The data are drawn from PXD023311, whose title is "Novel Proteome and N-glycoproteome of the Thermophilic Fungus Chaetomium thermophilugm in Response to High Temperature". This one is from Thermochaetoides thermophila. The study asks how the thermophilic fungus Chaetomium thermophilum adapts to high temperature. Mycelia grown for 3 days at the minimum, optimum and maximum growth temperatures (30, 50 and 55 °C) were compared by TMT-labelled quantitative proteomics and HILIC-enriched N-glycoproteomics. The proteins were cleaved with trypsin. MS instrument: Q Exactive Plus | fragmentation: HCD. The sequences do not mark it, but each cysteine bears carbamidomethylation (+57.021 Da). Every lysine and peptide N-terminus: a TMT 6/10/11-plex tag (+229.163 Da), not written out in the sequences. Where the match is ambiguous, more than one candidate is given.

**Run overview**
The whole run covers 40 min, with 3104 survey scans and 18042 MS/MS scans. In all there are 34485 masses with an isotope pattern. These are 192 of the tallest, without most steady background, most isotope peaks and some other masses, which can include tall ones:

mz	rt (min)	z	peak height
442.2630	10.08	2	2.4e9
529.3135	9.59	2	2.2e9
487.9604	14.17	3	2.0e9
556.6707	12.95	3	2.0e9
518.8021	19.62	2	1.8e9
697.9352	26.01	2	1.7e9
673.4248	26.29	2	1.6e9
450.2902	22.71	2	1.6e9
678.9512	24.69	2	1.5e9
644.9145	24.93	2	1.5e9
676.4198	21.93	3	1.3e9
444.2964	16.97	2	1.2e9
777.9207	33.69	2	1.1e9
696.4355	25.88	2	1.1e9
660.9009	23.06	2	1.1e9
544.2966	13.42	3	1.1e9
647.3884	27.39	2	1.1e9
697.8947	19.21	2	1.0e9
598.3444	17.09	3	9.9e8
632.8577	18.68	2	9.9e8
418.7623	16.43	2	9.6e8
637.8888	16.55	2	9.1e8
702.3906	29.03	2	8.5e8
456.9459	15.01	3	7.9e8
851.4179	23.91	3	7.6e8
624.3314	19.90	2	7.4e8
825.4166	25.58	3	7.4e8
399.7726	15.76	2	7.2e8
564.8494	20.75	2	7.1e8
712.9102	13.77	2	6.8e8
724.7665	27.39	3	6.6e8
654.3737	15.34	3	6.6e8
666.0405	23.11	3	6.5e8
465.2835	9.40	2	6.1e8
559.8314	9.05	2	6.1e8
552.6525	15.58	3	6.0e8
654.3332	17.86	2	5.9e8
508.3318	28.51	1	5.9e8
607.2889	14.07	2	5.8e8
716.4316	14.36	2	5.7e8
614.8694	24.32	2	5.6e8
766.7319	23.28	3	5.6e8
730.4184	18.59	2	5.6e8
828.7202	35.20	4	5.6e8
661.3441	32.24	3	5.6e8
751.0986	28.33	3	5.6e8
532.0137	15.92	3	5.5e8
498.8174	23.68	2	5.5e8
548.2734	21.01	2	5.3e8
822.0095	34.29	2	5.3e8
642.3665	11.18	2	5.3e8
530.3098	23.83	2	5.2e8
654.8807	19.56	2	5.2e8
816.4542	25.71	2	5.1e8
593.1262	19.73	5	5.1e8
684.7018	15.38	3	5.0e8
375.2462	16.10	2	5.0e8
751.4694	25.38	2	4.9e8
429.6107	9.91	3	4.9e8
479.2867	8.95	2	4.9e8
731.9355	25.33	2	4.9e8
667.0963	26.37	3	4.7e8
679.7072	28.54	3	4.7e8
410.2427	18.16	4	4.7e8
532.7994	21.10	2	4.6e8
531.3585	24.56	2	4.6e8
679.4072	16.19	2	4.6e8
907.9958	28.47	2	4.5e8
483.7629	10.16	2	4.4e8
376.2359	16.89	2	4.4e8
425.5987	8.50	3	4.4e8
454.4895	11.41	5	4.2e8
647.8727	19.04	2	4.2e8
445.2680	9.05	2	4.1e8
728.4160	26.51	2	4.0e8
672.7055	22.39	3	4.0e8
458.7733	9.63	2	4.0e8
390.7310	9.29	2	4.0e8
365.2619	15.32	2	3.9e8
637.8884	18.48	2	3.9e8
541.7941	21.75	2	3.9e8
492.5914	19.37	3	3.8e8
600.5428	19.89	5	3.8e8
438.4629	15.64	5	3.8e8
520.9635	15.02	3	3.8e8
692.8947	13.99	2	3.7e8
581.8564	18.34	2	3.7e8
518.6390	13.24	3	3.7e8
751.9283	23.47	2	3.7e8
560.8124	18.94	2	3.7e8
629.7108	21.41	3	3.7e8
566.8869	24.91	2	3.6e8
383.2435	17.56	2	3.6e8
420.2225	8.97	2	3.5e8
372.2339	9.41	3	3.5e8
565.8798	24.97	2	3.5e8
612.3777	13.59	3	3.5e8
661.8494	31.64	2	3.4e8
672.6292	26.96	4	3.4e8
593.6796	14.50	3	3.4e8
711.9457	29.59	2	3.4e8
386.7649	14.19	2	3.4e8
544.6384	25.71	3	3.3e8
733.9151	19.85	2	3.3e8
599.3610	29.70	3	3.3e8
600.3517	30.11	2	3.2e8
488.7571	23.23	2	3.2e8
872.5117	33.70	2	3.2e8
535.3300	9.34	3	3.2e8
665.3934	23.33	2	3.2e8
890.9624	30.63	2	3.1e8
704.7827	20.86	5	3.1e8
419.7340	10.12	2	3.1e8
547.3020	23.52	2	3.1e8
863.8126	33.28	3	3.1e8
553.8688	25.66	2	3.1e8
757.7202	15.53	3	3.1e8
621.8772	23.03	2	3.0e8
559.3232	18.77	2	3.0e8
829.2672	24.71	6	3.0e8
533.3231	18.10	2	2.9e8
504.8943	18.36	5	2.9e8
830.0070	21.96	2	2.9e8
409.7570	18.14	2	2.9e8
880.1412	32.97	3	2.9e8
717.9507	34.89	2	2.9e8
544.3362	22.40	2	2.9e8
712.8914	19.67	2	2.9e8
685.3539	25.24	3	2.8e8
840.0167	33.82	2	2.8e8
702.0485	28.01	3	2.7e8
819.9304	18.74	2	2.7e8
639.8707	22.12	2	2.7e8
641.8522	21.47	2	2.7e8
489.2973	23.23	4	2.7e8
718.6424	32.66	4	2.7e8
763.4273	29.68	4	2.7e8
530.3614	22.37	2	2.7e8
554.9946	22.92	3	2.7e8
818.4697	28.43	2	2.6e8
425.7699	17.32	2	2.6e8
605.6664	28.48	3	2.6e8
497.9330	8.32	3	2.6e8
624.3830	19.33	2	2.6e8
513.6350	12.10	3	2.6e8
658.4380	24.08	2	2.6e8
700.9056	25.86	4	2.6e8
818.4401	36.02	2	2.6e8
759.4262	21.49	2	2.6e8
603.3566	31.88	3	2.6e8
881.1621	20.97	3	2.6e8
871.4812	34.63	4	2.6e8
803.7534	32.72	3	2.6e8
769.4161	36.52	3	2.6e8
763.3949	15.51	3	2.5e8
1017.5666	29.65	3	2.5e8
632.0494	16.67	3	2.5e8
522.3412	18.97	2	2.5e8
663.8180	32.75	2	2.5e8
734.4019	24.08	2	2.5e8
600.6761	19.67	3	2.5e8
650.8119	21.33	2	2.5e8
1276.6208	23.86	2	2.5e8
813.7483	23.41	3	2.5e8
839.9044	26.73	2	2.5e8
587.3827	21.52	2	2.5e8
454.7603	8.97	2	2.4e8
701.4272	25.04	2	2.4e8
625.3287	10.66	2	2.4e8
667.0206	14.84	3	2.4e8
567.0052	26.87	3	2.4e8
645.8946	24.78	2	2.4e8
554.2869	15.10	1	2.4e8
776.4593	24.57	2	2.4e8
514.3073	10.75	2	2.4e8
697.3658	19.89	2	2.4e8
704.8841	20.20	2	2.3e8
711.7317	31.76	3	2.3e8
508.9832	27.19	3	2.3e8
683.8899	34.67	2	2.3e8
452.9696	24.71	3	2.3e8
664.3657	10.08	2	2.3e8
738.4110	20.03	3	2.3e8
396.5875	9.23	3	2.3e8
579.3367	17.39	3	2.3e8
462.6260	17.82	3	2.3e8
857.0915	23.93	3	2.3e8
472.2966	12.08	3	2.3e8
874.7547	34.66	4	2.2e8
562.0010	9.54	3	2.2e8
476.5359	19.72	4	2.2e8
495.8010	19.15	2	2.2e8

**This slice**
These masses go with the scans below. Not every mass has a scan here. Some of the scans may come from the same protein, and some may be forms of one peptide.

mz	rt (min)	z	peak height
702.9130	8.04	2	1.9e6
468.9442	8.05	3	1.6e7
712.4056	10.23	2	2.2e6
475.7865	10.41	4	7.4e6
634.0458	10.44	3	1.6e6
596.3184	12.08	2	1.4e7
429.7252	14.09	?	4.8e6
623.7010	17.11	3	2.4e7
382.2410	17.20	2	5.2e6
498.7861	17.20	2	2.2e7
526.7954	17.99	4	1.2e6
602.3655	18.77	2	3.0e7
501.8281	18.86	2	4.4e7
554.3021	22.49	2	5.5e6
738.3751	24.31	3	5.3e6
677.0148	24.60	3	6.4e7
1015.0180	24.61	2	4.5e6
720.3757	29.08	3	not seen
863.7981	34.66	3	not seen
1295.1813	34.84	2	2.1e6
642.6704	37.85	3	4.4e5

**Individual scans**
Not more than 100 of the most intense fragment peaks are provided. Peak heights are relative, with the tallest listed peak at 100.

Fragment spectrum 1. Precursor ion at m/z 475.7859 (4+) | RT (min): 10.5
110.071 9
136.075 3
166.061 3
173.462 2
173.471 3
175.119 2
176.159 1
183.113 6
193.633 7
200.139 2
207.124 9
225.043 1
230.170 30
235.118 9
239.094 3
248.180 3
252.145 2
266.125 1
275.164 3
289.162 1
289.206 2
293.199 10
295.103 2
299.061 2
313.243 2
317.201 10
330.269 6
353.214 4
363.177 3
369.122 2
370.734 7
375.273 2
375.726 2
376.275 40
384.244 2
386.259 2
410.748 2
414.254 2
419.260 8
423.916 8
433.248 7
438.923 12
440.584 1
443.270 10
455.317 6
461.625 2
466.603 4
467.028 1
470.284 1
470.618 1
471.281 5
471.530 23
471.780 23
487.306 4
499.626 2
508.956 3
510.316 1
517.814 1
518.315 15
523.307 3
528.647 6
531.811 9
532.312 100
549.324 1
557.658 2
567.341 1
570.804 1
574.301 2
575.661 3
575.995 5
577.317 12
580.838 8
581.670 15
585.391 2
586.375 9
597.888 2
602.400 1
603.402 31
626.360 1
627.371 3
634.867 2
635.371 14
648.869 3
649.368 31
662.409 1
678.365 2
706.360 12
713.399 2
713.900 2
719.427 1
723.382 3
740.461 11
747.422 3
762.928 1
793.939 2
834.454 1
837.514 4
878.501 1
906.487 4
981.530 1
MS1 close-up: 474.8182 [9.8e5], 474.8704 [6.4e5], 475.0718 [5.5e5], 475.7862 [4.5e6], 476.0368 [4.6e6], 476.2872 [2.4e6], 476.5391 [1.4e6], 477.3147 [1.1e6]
Sequences that fit:
1. SPYEKPHQVK: 99%
Source protein: Reductase-like protein (CTHT_0041900, G0SAD6, Chaetomium thermophilum)
Peaks accounted for: b_5^2+ at 532.312, y_1 at 376.275, b_7^2+ at 649.368, y_3 at 603.402, intact tag at 230.170, precursor-NH3^4+ isotope at 471.780, precursor-NH3^4+ at 471.530, b_3 at 577.317, b_4 at 706.360, y_4 at 740.461, b_1 at 317.201, Imm-H at 110.071, internal-PH at 235.118, internal-PH-CO at 207.124, y_3-NH3 at 586.375, b_6^2+ at 580.838, y_5^2+ at 419.260, y_4^2+ at 370.734, b_7^3+ at 433.248, internal-KP at 455.317, y_9^3+ at 528.647, precursor-H2O^4+ at 471.281, y_5 at 837.514, internal-EK at 487.306, internal-PHQ at 363.177, Imm-Y at 136.075, b_5-H2O^2+ at 523.307, internal-PYEK at 747.422, b_9^3+ at 508.956, y_6^2+ at 597.888, a_1 at 289.206, a_4 at 678.365, y_3-H2O at 585.391, a_2 at 386.259, b_8^2+ isotope at 713.900, b_2 at 414.254, y_5-NH3^2+ at 410.748, b_8^2+ at 713.399, y_7^2+ at 662.409, b_9^2+ at 762.928, a_3 at 549.324, internal-HQ at 266.125, internal-PYEKPH at 981.530

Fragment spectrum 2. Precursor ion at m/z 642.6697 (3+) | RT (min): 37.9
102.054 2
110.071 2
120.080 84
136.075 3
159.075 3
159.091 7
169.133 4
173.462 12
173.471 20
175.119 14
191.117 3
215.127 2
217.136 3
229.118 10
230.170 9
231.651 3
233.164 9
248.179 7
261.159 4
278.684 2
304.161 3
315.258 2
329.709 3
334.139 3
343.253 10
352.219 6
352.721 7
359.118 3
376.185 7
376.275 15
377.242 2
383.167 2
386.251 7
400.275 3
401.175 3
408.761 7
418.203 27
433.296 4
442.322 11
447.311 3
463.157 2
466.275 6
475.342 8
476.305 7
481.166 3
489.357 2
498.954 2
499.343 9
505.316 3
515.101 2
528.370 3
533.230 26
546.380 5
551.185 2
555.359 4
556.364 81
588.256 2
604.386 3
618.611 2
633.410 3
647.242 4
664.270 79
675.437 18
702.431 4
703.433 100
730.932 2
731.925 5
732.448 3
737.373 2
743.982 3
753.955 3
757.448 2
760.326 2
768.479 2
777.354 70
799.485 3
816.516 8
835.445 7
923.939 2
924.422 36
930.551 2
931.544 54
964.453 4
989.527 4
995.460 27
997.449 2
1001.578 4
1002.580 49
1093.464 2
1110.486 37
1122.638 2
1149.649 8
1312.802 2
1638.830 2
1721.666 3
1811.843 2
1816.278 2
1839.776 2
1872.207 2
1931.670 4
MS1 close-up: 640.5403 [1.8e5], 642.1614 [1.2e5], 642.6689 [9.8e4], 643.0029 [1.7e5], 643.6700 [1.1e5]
Sequences that fit:
1. IVNFLDAFLMDNER: 99%
Source protein: non-specific serine/threonine protein kinase (CTHT_0023350, G0S4S4, Chaetomium thermophilum)
Peaks accounted for: b_4 at 703.433, Imm-F at 120.080, b_3 at 556.364, y_5 at 664.270, y_6 at 777.354, b_6 at 931.544, b_7 at 1002.580, y_9 at 1110.486, y_7 at 924.422, y_8 at 995.460, y_3 at 418.203, y_4 at 533.230, a_4 at 675.437, y_1 at 175.119, b_2 at 442.322, internal-LD at 229.118, b_1 at 343.253, intact tag at 230.170, internal-FL-CO at 233.164, b_5 at 816.516, b_8 at 1149.649, internal-FLD at 376.185, internal-FL at 261.159, y_5-NH3 at 647.242, y_3-NH3 at 401.175, internal-DAF at 334.139, internal-DNE at 359.118, b_5-NH3 at 799.485, a_3 at 528.370, y_2 at 304.161, y_6-NH3 at 760.326, a_1 at 315.258, Imm-E at 102.054, y_9-NH3 at 1093.464

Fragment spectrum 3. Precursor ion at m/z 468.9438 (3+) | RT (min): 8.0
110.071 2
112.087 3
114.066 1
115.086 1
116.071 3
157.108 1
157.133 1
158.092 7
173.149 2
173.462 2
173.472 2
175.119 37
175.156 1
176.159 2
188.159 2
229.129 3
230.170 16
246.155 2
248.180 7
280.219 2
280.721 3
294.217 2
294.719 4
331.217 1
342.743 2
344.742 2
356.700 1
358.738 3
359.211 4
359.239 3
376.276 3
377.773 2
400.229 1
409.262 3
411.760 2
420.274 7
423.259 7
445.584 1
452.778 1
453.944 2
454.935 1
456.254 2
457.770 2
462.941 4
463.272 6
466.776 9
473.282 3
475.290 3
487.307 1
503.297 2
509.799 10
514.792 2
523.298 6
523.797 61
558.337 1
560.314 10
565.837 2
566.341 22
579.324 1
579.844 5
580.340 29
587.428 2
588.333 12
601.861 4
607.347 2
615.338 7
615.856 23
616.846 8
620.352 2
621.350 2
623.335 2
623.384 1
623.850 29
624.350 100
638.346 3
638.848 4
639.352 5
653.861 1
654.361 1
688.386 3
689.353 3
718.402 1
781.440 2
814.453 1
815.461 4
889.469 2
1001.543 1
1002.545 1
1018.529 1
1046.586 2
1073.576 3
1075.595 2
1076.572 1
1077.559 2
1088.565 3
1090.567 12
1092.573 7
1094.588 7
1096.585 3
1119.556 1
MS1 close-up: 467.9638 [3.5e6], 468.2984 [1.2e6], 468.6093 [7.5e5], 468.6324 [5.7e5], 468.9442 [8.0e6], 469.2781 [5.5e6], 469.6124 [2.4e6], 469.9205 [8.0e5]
Sequences that fit:
1. EKESNLAR: 99%
Source protein: Mitochondrial carrier protein (CTHT_0007260, G0RYM9, Chaetomium thermophilum)
Peaks accounted for: b_5^2+ at 523.797, y_1 at 175.119, b_6^2+ at 580.340, b_7^2+ at 615.856, intact tag at 230.170, y_5 at 560.314, b_4^2+ at 466.776, b_3^2+ at 423.259, y_1-NH3 at 158.092, precursor-NH3^3+ at 463.272, b_1 at 359.211, precursor-H2O^3+ at 462.941, y_6 at 689.353, Imm-R-NH3 at 112.087, y_2-NH3 at 229.129, y_3 at 359.239, y_4 at 473.282, internal-KESN at 688.386, b_2^2+ at 358.738, b_4-H2O^2+ at 457.770, b_5 at 1046.586, y_4-NH3 at 456.254, b_5-H2O^2+ at 514.792, b_7-NH3^2+ at 607.347, y_2 at 246.155, a_1 at 331.217, y_1-H2O at 157.108

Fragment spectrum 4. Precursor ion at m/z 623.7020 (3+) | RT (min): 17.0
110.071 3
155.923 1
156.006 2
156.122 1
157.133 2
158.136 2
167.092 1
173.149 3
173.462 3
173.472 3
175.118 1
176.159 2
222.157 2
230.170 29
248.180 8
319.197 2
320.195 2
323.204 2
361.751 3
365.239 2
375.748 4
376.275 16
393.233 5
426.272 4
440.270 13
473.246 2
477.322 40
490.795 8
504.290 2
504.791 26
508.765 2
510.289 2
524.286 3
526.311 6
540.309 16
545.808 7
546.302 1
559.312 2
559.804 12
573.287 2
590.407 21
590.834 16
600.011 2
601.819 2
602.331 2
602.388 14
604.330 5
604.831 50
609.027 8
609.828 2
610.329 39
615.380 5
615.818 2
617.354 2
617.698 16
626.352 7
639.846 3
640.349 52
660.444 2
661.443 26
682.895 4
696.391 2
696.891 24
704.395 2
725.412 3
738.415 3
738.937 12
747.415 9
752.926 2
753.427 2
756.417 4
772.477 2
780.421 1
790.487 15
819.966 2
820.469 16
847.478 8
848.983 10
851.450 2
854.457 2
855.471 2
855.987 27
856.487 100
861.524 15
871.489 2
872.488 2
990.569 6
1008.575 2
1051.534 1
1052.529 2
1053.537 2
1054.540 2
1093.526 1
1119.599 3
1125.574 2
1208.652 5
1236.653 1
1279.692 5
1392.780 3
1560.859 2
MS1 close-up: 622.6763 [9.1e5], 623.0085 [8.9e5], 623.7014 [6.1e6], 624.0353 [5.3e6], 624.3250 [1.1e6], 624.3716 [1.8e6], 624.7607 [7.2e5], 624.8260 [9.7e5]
Sequences that fit:
1. YKEEAEAITK: 99%
Source protein: Uncharacterized protein (CTHT_0062650, G0SE67, Chaetomium thermophilum)
Peaks accounted for: b_7^2+ at 640.349, b_6^2+ at 604.831, y_2 at 477.322, intact tag at 230.170, b_4^2+ at 504.791, y_4 at 661.443, b_8^2+ at 696.891, y_3 at 590.407, y_1 at 376.275, precursor-H2O^3+ at 617.698, b_5^2+ at 540.309, y_5 at 790.487, y_6 at 861.524, b_3^2+ at 440.270, y_9^2+ at 738.937, b_9^2+ at 747.415, y_7 at 990.569, b_7 at 1279.692, b_6 at 1208.652, b_1 at 393.233, b_2^2+ at 375.748, y_8 at 1119.599, b_8 at 1392.780, b_9-H2O^2+ at 738.415, a_1 at 365.239, y_5-H2O at 772.477, b_4 at 1008.575

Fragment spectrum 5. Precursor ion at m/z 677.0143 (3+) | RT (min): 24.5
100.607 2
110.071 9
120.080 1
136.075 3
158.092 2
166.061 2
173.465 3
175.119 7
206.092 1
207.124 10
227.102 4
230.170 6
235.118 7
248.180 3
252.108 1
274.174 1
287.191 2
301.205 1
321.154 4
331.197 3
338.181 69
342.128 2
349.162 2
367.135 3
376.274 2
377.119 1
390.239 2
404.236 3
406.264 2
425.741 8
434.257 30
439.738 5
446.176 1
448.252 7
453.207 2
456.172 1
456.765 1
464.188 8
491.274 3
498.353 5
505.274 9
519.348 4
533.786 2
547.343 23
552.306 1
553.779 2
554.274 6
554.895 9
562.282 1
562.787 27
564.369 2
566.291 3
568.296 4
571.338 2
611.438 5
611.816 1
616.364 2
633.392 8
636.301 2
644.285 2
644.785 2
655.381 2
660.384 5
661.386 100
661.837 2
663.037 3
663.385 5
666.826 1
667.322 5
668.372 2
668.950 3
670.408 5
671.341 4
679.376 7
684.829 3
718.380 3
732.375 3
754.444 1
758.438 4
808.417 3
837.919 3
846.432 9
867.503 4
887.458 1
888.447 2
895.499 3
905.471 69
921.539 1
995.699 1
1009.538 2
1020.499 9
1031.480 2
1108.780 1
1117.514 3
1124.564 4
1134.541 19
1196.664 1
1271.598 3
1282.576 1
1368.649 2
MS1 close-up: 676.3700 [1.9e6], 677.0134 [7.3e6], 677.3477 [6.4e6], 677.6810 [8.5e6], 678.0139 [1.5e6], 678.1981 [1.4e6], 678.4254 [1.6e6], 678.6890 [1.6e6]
Sequences that fit:
1. GFLNPHNDPEILDYR: 99%
Source protein: Inosine-5'-monophosphate dehydrogenase (CTHT_0060430, G0SF13, Chaetomium thermophilum)
Peaks accounted for: b_4 at 661.386, y_2 at 338.181, y_7 at 905.471, b_2 at 434.257, b_8^2+ at 562.787, b_3 at 547.343, y_9 at 1134.541, internal-PH-CO at 207.124, y_8 at 1020.499, Imm-H at 110.071, b_7^2+ at 505.274, b_13^2+ at 846.432, internal-PHND at 464.188, a_4 at 633.392, y_1 at 175.119, internal-PH at 235.118, y_5 at 679.376, b_6^2+ at 448.252, b_8-NH3^2+ at 554.274, intact tag at 230.170, b_6-NH3^2+ at 439.738, b_10-NH3^2+ at 667.322, precursor-NH3^3+ at 671.341, internal-PEILD at 568.296, a_6 at 867.503, b_5 at 758.438, y_2-NH3 at 321.154, internal-PE at 227.102, b_8 at 1124.564, a_3 at 519.348, b_11^2+ at 732.375, y_10 at 1271.598, internal-HND at 367.135, b_6 at 895.499, y_4 at 566.291, y_11^2+ at 684.829, y_6 at 808.417, b_13-NH3^2+ at 837.919, Imm-Y at 136.075, y_9-NH3 at 1117.514, internal-NPH at 349.162, a_2 at 406.264, y_10^2+ at 636.301, y_3 at 453.207, b_7 at 1009.538, b_1 at 287.191, y_11 at 1368.649, y_7-NH3 at 888.447, internal-DPE at 342.128, y_1-NH3 at 158.092, b_8-H2O^2+ at 553.779, Imm-F at 120.080, internal-HN at 252.108, y_7-H2O at 887.458, b_10-H2O^2+ at 666.826, internal-NDPE at 456.172

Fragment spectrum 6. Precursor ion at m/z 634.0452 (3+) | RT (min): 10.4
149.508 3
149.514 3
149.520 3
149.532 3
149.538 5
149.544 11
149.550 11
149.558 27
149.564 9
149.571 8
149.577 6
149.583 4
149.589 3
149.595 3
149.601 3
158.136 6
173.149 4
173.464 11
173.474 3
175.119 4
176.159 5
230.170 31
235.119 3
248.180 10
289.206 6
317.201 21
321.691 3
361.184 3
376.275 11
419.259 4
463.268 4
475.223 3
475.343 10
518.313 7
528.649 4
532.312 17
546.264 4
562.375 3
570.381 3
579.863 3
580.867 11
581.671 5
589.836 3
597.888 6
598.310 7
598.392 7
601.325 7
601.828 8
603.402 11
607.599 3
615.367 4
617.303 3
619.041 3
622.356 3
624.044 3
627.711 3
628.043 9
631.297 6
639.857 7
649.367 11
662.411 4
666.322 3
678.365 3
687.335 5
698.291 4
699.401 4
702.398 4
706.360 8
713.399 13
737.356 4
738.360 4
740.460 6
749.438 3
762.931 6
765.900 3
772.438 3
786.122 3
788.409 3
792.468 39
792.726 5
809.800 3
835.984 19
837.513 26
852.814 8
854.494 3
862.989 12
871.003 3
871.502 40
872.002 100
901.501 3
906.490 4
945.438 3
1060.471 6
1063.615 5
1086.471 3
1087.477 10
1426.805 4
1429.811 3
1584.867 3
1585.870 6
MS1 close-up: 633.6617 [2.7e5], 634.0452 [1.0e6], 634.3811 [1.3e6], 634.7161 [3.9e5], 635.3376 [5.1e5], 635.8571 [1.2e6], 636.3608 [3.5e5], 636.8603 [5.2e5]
The same neutral mass as scan 1, at another charge and at about the same time. Shared peaks include that scan's y_1, y_3, y_4, y_5, y_5^2+, y_6^2+, y_7^2+ and y_9^3+.
Sequences that fit:
1. SPYEKPHQVK: 99%
Source protein: Reductase-like protein (CTHT_0041900, G0SAD6, Chaetomium thermophilum)
Peaks accounted for: y_9^2+ at 792.468, intact tag at 230.170, y_5 at 837.513, b_1 at 317.201, b_5^2+ at 532.312, b_8^2+ at 713.399, y_1 at 376.275, y_3 at 603.402, b_7^2+ at 649.367, y_2 at 475.343, precursor-H2O^3+ at 628.043, b_4 at 706.360, y_6^2+ isotope at 598.392, y_6^2+ at 597.888, b_9^2+ at 762.931, a_1 at 289.206, y_4 at 740.460, b_5 at 1063.615, y_9^3+ at 528.649, y_7^2+ at 662.411, y_5^2+ at 419.259, a_4 at 678.365

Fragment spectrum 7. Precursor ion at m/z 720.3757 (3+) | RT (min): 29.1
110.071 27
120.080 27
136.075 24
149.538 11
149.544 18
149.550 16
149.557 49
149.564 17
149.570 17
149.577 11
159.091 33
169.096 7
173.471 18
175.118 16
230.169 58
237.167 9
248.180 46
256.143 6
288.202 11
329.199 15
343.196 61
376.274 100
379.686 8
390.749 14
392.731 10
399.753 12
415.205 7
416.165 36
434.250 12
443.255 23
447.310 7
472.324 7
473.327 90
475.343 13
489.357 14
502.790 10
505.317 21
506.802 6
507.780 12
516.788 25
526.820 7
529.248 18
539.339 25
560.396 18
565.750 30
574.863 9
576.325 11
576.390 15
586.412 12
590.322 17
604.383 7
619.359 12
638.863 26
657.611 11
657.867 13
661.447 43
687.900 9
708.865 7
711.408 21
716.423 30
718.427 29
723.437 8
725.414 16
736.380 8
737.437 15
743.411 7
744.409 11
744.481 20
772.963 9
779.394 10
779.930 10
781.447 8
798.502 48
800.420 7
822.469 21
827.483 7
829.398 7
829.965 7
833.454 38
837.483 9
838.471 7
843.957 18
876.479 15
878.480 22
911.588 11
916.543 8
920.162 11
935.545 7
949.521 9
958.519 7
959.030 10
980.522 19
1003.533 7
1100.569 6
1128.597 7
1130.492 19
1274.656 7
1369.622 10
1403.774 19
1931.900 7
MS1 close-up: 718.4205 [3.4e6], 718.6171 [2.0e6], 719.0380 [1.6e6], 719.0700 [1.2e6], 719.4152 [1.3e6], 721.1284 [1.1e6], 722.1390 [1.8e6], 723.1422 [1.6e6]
Sequences that fit:
1. HFDEAADDIGSWLPK: 90%
Source protein: Putative transcription factor (CTHT_0024920, G0S5N7, Chaetomium thermophilum)
Peaks accounted for: y_1 at 376.274, y_2 at 473.327, intact tag at 230.169, Imm-W at 159.091, b_8^2+ at 565.750, Imm-H at 110.071, Imm-F at 120.080, b_8 at 1130.492, y_3 at 586.412, b_11-H2O at 1369.622, y_2^2+ at 237.167, y_6 at 916.543, b_4^2+ at 379.686, b_5^2+ at 415.205, b_5 at 829.398, y_7-NH3^2+ at 506.802

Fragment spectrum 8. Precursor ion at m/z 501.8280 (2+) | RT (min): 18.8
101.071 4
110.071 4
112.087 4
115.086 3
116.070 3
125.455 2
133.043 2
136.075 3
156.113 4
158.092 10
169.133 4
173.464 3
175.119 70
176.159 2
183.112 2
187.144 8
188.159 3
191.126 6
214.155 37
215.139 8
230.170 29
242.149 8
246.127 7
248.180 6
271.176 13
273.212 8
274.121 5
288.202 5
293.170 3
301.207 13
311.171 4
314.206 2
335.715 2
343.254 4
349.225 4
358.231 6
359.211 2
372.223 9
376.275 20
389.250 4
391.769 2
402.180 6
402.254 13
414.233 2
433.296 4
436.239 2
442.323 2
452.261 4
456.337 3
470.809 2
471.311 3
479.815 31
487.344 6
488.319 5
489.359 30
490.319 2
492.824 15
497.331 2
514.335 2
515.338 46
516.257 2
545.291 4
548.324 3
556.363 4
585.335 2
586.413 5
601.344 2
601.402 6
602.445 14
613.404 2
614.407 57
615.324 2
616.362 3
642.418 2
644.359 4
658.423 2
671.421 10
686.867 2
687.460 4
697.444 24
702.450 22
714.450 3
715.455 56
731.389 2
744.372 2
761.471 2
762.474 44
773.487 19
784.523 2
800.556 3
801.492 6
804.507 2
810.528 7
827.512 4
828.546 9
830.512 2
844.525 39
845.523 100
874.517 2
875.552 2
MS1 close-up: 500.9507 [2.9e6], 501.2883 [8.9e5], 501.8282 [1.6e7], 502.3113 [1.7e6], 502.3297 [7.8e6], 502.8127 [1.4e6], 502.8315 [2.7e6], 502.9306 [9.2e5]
Sequences that fit:
1. ATLVTLR: 99%
Source protein: Reductase-like protein (CTHT_0041900, G0SAD6, Chaetomium thermophilum)
Peaks accounted for: y_1 at 175.119, b_4 at 614.407, b_5 at 715.455, b_3 at 515.338, intact tag at 230.170, b_5-H2O at 697.444, y_6 at 702.450, precursor-H2O^2+ at 492.824, b_2 at 402.254, y_2-NH3 at 271.176, b_1 at 301.207, y_1-NH3 at 158.092, y_3-NH3 at 372.223, b_6 at 828.546, internal-TL at 215.139, a_1 at 273.212, internal-TL-CO at 187.144, b_6-H2O at 810.528, y_5 at 601.402, a_3 at 487.344, y_2 at 288.202, a_4 at 586.413, y_4 at 488.319, y_3 at 389.250, Imm-R-NH3 at 112.087, a_5 at 687.460, b_3-H2O at 497.331, internal-TLV at 314.206

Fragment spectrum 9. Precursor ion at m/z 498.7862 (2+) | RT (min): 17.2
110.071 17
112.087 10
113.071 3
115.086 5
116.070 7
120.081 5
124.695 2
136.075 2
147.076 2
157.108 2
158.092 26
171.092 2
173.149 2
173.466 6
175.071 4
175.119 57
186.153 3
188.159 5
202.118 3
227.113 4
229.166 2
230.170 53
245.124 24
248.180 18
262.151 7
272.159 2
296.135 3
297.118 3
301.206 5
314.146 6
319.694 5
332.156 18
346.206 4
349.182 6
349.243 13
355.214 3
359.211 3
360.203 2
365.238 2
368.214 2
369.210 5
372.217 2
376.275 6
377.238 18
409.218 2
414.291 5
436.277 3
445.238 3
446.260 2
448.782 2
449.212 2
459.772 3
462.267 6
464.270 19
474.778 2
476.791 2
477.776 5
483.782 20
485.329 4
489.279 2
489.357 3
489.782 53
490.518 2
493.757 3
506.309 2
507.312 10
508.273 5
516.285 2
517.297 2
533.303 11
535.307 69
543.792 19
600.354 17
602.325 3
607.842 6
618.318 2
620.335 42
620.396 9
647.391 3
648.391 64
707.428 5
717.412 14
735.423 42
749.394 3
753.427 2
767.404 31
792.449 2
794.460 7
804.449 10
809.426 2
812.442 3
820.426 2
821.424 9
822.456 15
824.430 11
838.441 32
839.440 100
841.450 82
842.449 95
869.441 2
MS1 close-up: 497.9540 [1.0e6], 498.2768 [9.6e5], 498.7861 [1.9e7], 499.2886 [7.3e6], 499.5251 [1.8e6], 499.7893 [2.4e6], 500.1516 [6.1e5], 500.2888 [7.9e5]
Sequences that fit:
1. FSALSSR: 99%
Source protein: Uncharacterized protein (CTHT_0062650, G0SE67, Chaetomium thermophilum)
Peaks accounted for: b_3 at 535.307, b_4 at 648.391, y_1 at 175.119, precursor-H2O^2+ at 489.782, intact tag at 230.170, y_6 at 620.335, b_5 at 735.423, y_1-NH3 at 158.092, y_2-NH3 at 245.124, b_2 at 464.270, b_1 at 377.238, y_3-NH3 at 332.156, b_6 at 822.456, b_5-H2O at 717.412, a_1 at 349.243, y_5 at 533.303, Imm-R-NH3 at 112.087, b_6-H2O at 804.449, a_3 at 507.312, a_4 at 620.396, a_6 at 794.460, y_2 at 262.151, y_4 at 462.267, y_3 at 349.182, Imm-F at 120.081, a_5 at 707.428, internal-SS at 175.071, y_4-NH3 at 445.238, y_6-H2O at 602.325, a_2 at 436.277, b_3-H2O at 517.297, internal-SS-CO at 147.076, internal-SAL at 272.159, b_2-H2O at 446.260, y_1-H2O at 157.108

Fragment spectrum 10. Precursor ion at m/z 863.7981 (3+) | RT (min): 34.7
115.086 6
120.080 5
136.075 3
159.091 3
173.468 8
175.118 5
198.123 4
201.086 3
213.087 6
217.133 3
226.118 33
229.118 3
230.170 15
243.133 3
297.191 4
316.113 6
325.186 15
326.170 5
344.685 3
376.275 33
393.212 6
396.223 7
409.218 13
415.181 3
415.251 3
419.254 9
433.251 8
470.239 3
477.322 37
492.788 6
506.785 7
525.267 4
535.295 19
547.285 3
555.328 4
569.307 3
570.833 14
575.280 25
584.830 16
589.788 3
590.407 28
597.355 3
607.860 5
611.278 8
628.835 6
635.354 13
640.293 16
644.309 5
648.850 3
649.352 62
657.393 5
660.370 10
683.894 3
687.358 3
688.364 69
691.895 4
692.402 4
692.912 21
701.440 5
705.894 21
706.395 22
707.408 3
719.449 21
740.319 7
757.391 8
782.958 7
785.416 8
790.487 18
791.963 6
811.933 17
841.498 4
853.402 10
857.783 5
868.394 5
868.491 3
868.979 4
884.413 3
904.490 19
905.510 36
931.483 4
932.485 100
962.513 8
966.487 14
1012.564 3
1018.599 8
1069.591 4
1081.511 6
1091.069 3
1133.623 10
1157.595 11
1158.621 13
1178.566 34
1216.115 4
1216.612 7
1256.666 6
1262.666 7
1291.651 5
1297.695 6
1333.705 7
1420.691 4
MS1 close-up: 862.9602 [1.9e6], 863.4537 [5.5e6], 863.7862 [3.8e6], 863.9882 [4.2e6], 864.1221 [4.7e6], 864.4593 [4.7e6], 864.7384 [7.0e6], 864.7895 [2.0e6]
Sequences that fit:
1. NACLPFPQVAEDIDAELTK: 90%
Source protein: Uncharacterized protein (CTHT_0062650, G0SE67, Chaetomium thermophilum)
Peaks accounted for: b_6 at 932.485, b_4 at 688.364, y_2 at 477.322, y_6 at 905.510, y_1 at 376.275, y_3 at 590.407, b_3 at 575.280, y_4 at 719.449, a_6 at 904.490, y_5 at 790.487, internal-PQVAED at 640.293, intact tag at 230.170, internal-PQV at 325.186, b_8 at 1157.595, a_4 at 660.370, y_8 at 1133.623, y_7 at 1018.599, b_5 at 785.416, y_10 at 1333.705, y_9 at 1262.666, internal-PQVA at 396.223, b_9 at 1256.666, internal-AED at 316.113, y_4-H2O at 701.440, precursor-H2O^3+ at 857.783, Imm-F at 120.080, internal-PQVAE at 525.267, b_2 at 415.251, internal-VAED at 415.181, internal-PFPQ at 470.239, a_3 at 547.285, internal-PFPQV at 569.307

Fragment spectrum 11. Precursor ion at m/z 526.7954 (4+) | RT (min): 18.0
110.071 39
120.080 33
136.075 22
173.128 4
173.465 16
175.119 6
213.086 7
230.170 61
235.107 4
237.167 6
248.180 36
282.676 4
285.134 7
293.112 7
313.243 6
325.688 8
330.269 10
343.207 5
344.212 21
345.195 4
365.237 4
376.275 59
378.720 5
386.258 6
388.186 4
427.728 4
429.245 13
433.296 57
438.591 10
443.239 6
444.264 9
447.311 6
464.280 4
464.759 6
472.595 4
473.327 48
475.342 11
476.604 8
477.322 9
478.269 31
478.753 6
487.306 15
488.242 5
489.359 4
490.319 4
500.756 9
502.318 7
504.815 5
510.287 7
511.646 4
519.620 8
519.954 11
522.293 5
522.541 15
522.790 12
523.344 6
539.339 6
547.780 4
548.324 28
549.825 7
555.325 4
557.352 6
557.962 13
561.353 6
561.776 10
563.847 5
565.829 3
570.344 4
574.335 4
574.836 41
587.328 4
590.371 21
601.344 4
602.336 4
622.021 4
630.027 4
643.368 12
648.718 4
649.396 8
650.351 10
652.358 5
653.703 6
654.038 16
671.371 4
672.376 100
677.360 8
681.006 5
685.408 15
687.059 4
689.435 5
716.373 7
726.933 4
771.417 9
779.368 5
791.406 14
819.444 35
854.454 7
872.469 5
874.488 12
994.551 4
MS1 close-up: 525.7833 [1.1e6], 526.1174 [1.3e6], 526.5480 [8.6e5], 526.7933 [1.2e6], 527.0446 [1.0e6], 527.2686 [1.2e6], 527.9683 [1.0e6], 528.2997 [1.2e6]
Sequences that fit:
1. DVLDFHKNEN(deam)GK: 99%
Source protein: non-specific serine/threonine protein kinase (CTHT_0023350, G0S4S4, Chaetomium thermophilum)
Peaks accounted for: b_4 at 672.376, intact tag at 230.170, y_1 at 376.275, y_2 at 433.296, y_6^2+ at 574.836, Imm-H at 110.071, b_5 at 819.444, Imm-F at 120.080, y_8^3+ at 478.269, y_3 at 548.324, precursor-NH3^4+ at 522.541, y_5 at 791.406, b_10^3+ at 557.962, y_7^3+ at 429.245, precursor-NH3^4+ isotope at 522.790, y_7^2+ at 643.368, b_9^3+ isotope at 519.954, b_7^3+ at 438.591, b_2 at 444.264, b_9^3+ at 519.620, y_4 at 677.360, b_8^3+ at 476.604, internal-FH at 285.134, internal-KNEN(deam) at 716.373, b_3 at 557.352, b_3-H2O at 539.339, b_6^2+ at 478.753, precursor-H2O^4+ at 522.293, b_1 at 345.195, y_11^3+ at 587.328, y_6-H2O^2+ at 565.829

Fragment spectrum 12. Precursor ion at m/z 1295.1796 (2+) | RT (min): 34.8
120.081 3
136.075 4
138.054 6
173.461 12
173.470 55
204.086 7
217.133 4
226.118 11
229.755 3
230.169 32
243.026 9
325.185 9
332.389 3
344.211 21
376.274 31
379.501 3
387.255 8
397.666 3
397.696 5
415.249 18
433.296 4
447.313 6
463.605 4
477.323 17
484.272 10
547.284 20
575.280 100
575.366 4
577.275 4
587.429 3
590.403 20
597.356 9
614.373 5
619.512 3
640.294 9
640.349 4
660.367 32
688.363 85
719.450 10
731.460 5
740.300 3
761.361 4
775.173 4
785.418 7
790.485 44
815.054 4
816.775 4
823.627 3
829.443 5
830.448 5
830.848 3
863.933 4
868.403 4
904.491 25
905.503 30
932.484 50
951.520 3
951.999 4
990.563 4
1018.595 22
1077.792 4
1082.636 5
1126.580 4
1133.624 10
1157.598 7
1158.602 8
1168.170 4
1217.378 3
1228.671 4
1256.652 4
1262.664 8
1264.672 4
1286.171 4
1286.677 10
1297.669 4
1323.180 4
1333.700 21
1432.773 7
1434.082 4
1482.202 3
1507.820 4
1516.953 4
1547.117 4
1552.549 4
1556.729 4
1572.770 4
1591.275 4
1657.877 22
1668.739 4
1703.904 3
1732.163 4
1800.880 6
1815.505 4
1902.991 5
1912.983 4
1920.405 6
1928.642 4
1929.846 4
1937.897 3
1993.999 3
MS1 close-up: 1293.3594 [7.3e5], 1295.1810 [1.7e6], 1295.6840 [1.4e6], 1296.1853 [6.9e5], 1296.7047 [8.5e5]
The same neutral mass as scan 10, in a different charge state and at about the same time. Recurring here: that scan's y_3, y_4, y_5, y_6, y_7, y_8, y_9 and y_10.
Sequences that fit:
1. NACLPFPQVAEDIDAELTK: 99%
Source protein: Uncharacterized protein (CTHT_0062650, G0SE67, Chaetomium thermophilum)
Peaks accounted for: b_3 at 575.280, b_4 at 688.363, b_6 at 932.484, y_5 at 790.485, intact tag at 230.169, a_4 at 660.367, y_1 at 376.274, y_6 at 905.503, a_6 at 904.491, y_13 at 1657.877, y_7 at 1018.595, b_1 at 344.211, y_10 at 1333.700, y_3 at 590.403, a_3 at 547.284, b_2 at 415.249, y_2 at 477.323, internal-PQ at 226.118, y_4 at 719.450, y_8 at 1133.624, precursor-NH3^2+ at 1286.677, internal-PQVAED at 640.294, internal-PQV at 325.185, a_2 at 387.255, y_9 at 1262.664, b_8 isotope at 1158.602, b_5 at 785.418, y_11 at 1432.773, b_8 at 1157.598, y_13^2+ at 829.443, b_9 at 1256.652, a_9 at 1228.671, precursor-H2O^2+ at 1286.171, Imm-F at 120.081

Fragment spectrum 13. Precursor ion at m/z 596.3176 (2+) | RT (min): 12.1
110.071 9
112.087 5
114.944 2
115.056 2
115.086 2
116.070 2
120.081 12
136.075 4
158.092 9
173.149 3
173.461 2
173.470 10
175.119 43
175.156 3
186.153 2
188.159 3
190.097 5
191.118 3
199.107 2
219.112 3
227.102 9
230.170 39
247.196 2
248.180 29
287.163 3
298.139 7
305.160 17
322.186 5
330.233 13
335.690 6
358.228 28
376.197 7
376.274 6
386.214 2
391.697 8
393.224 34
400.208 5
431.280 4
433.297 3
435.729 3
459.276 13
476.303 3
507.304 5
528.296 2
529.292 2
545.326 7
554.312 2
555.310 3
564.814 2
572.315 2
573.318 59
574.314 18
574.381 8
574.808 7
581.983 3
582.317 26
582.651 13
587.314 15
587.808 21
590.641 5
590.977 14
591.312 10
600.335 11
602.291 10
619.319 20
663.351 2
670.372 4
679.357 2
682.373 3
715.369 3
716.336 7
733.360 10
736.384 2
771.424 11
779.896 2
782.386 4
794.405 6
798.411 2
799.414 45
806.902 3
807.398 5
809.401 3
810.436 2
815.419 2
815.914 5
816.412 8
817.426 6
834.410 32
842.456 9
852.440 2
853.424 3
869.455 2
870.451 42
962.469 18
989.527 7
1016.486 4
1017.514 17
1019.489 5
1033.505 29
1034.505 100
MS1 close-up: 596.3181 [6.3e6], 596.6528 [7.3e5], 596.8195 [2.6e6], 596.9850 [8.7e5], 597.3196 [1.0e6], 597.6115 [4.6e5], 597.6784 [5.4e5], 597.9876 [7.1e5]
Sequences that fit:
1. QTNPEAFR: 99%
Source protein: Mitochondrial carrier protein (CTHT_0007260, G0RYM9, Chaetomium thermophilum)
Peaks accounted for: b_3 at 573.318, b_5 at 799.414, y_1 at 175.119, b_6 at 870.451, intact tag at 230.170, y_3 at 393.224, y_7 at 834.410, b_1 at 358.228, precursor-NH3^2+ at 587.808, y_5 at 619.319, y_2-NH3 at 305.160, b_7 at 1017.514, precursor-H2O^2+ at 587.314, a_1 at 330.233, b_2 at 459.276, Imm-F at 120.081, a_5 at 771.424, y_6 at 733.360, y_5-NH3 at 602.291, a_6 at 842.456, y_1-NH3 at 158.092, internal-PE at 227.102, y_3-NH3 at 376.197, y_6-NH3 at 716.336, internal-PEA at 298.139, a_3 at 545.326, a_7 at 989.527, y_2 at 322.186, Imm-R-NH3 at 112.087, b_4 at 670.372, b_5-NH3 at 782.386, a_2 at 431.280, internal-AF at 219.112, internal-AF-CO at 191.118, b_3-H2O at 555.310, b_6-NH3 at 853.424, b_6-H2O at 852.440, internal-PE-CO at 199.107

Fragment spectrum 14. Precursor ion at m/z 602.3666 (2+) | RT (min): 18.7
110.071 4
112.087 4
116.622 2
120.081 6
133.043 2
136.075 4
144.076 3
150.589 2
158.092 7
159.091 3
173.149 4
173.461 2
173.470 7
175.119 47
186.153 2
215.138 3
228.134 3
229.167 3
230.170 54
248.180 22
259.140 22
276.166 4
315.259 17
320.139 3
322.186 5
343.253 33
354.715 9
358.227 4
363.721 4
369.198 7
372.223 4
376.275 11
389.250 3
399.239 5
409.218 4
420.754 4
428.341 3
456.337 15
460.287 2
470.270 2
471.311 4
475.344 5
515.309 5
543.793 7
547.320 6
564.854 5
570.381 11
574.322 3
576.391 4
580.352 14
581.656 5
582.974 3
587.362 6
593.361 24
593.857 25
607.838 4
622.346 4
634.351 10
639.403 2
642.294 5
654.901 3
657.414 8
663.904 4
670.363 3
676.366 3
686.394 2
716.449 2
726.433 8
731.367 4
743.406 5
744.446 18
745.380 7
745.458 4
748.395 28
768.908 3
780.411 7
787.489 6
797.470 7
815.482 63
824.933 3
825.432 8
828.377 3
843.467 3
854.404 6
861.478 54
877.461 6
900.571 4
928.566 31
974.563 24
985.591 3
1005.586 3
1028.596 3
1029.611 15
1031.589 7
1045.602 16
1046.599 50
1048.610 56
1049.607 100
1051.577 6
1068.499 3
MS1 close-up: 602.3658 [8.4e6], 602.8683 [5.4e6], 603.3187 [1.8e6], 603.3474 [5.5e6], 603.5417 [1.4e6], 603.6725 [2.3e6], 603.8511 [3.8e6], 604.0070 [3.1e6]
Sequences that fit:
1. LLNSSAITR: 99%
Source protein: non-specific serine/threonine protein kinase (CTHT_0023350, G0S4S4, Chaetomium thermophilum)
Peaks accounted for: b_6 at 815.482, y_8 at 861.478, intact tag at 230.170, y_1 at 175.119, b_1 at 343.253, b_7 at 928.566, y_7 at 748.395, precursor-NH3^2+ at 593.857, precursor-H2O^2+ at 593.361, y_2-NH3 at 259.140, b_5 at 744.446, a_1 at 315.259, b_2 at 456.337, b_8 at 1029.611, b_3 at 570.381, y_6 at 634.351, b_4 at 657.414, b_5-H2O at 726.433, y_1-NH3 at 158.092, b_6-H2O at 797.470, a_6 at 787.489, y_5 at 547.320, y_2 at 276.166, Imm-R-NH3 at 112.087, y_3-NH3 at 372.223, y_7-NH3 at 731.367, a_7 at 900.571, a_2 at 428.341, internal-IT at 215.138, internal-LN at 228.134, y_8-H2O at 843.467, y_3 at 389.250, a_5 at 716.449, b_4-H2O at 639.403, y_4 at 460.287

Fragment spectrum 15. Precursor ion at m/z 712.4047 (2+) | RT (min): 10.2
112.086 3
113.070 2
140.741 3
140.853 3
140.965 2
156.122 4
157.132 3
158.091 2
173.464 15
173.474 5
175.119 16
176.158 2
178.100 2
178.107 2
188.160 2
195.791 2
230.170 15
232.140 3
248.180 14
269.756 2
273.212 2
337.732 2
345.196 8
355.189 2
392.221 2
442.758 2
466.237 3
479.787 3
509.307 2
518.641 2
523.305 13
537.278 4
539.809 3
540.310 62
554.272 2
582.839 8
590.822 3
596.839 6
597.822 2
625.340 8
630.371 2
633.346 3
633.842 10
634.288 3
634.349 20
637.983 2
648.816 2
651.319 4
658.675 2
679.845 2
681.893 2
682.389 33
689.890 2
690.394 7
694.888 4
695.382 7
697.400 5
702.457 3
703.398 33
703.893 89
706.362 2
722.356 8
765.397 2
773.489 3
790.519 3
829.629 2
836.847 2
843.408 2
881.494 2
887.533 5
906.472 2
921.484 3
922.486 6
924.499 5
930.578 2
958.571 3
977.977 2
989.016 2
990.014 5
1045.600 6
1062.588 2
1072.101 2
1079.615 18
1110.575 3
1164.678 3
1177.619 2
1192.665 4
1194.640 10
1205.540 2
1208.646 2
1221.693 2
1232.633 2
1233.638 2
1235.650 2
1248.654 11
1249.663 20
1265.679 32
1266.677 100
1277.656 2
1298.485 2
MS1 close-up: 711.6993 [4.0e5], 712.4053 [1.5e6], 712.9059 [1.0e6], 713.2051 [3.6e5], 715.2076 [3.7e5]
Sequences that fit:
1. DKANASFGR: 99%
Source protein: Mitochondrial carrier protein (CTHT_0007260, G0RYM9, Chaetomium thermophilum)
Peaks accounted for: precursor-NH3^2+ at 703.893, y_8^2+ at 540.310, precursor-H2O^2+ at 703.398, y_8 at 1079.615, y_1 at 175.119, intact tag at 230.170, b_6^2+ at 523.305, b_1 at 345.196, y_7 at 722.356, b_7^2+ at 596.839, b_6 at 1045.600, b_4 at 887.533, b_7 at 1192.665, y_5 at 537.278, y_6 at 651.319, b_3 at 773.489, y_2 at 232.140, y_4 at 466.237, Imm-R-NH3 at 112.086, b_2 at 702.457, b_5^2+ at 479.787, b_5 at 958.571, y_6-NH3 at 634.288, a_7 at 1164.678, y_8-NH3 at 1062.588, a_5 at 930.578, y_1-NH3 at 158.091

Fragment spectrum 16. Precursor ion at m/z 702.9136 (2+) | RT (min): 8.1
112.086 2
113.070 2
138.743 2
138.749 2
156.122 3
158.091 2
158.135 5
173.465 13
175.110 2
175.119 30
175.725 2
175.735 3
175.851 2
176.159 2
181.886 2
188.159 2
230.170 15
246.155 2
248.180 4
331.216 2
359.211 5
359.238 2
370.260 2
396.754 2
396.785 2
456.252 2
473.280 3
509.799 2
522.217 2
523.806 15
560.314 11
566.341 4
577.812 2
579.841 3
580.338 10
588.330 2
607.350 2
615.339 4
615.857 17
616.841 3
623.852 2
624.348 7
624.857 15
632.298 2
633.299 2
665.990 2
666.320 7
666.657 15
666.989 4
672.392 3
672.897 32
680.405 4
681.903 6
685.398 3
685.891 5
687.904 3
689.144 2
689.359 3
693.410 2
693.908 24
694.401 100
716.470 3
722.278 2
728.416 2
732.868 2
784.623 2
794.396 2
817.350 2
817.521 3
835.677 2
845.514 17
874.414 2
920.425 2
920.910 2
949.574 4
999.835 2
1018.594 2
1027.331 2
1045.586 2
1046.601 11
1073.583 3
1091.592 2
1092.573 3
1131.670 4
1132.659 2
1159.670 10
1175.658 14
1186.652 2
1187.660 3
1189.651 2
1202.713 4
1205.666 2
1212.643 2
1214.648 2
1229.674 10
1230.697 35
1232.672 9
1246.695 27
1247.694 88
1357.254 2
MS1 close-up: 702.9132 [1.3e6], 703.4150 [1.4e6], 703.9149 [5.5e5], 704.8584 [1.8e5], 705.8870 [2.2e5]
The same neutral mass as scan 3, at another charge and at about the same time. Recurring here: that scan's b_6^2+, b_7^2+, y_1, y_2, y_3, y_4, y_5 and y_6.
Sequences that fit:
1. EKESNLAR: 99%
Source protein: Mitochondrial carrier protein (CTHT_0007260, G0RYM9, Chaetomium thermophilum)
Peaks accounted for: precursor-NH3^2+ at 694.401, b_7 at 1230.697, y_1 at 175.119, precursor-H2O^2+ at 693.908, b_7^2+ at 615.857, b_3 at 845.514, intact tag at 230.170, y_5 at 560.314, b_5 at 1046.601, b_6 at 1159.670, b_6^2+ at 580.338, b_1 at 359.211, a_7 at 1202.713, a_6 at 1131.670, b_2 at 716.470, a_3 at 817.521, y_6 at 689.359, y_4 at 473.280, y_2 at 246.155, y_3 at 359.238, y_4-NH3 at 456.252, y_1-NH3 at 158.091, a_1 at 331.216, a_5 at 1018.594, b_7-NH3^2+ at 607.350, Imm-R-NH3 at 112.086

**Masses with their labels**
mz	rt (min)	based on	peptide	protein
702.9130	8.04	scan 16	EKESNLAR	Mitochondrial carrier protein (G0RYM9)
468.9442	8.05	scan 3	EKESNLAR	Mitochondrial carrier protein (G0RYM9)
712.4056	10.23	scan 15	DKANASFGR	Mitochondrial carrier protein (G0RYM9)
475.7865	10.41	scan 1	SPYEKPHQVK	Reductase-like protein (G0SAD6)
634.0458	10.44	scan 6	SPYEKPHQVK	Reductase-like protein (G0SAD6)
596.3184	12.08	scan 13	QTNPEAFR	Mitochondrial carrier protein (G0RYM9)
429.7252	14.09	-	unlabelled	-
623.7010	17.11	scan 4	YKEEAEAITK	Uncharacterized protein (G0SE67)
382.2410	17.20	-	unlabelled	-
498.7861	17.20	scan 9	FSALSSR	Uncharacterized protein (G0SE67)
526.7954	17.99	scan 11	DVLDFHKNEN(deam)GK	non-specific serine/threonine protein kinase (G0S4S4)
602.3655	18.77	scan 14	LLNSSAITR	non-specific serine/threonine protein kinase (G0S4S4)
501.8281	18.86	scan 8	ATLVTLR	Reductase-like protein (G0SAD6)
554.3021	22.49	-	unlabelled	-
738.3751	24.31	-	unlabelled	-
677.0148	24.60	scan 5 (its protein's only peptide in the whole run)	GFLNPHNDPEILDYR	Inosine-5'-monophosphate dehydrogenase (G0SF13) (rests on one peptide)
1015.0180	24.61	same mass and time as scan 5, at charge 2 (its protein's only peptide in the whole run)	GFLNPHNDPEILDYR	Inosine-5'-monophosphate dehydrogenase (G0SF13) (rests on one peptide)
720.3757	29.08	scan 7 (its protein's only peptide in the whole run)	HFDEAADDIGSWLPK	Putative transcription factor (G0S5N7) (rests on one peptide)
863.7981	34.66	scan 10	NACLPFPQVAEDIDAELTK	Uncharacterized protein (G0SE67)
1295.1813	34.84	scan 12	NACLPFPQVAEDIDAELTK	Uncharacterized protein (G0SE67)
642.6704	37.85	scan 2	IVNFLDAFLMDNER	non-specific serine/threonine protein kinase (G0S4S4)

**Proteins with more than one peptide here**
- Scans 1, 6 and 8: 2 peptides of Reductase-like protein (CTHT_0041900, G0SAD6, Chaetomium thermophilum). These scans cover residues 127-136 and 270-276 of its 321 residues.
- Scans 2, 11 and 14: 3 peptides of non-specific serine/threonine protein kinase (CTHT_0023350, G0S4S4, Chaetomium thermophilum). These scans cover residues 104-115, 221-229 and 625-638 of its 842 residues.
- Scans 3, 13, 15 and 16: 3 peptides of Mitochondrial carrier protein (CTHT_0007260, G0RYM9, Chaetomium thermophilum). These scans cover residues 12-19, 64-72 and 153-160 of its 305 residues.
- Scans 4, 9, 10 and 12: 3 peptides of Uncharacterized protein (CTHT_0062650, G0SE67, Chaetomium thermophilum). These scans cover residues 336-364 and 529-535 of its 716 residues.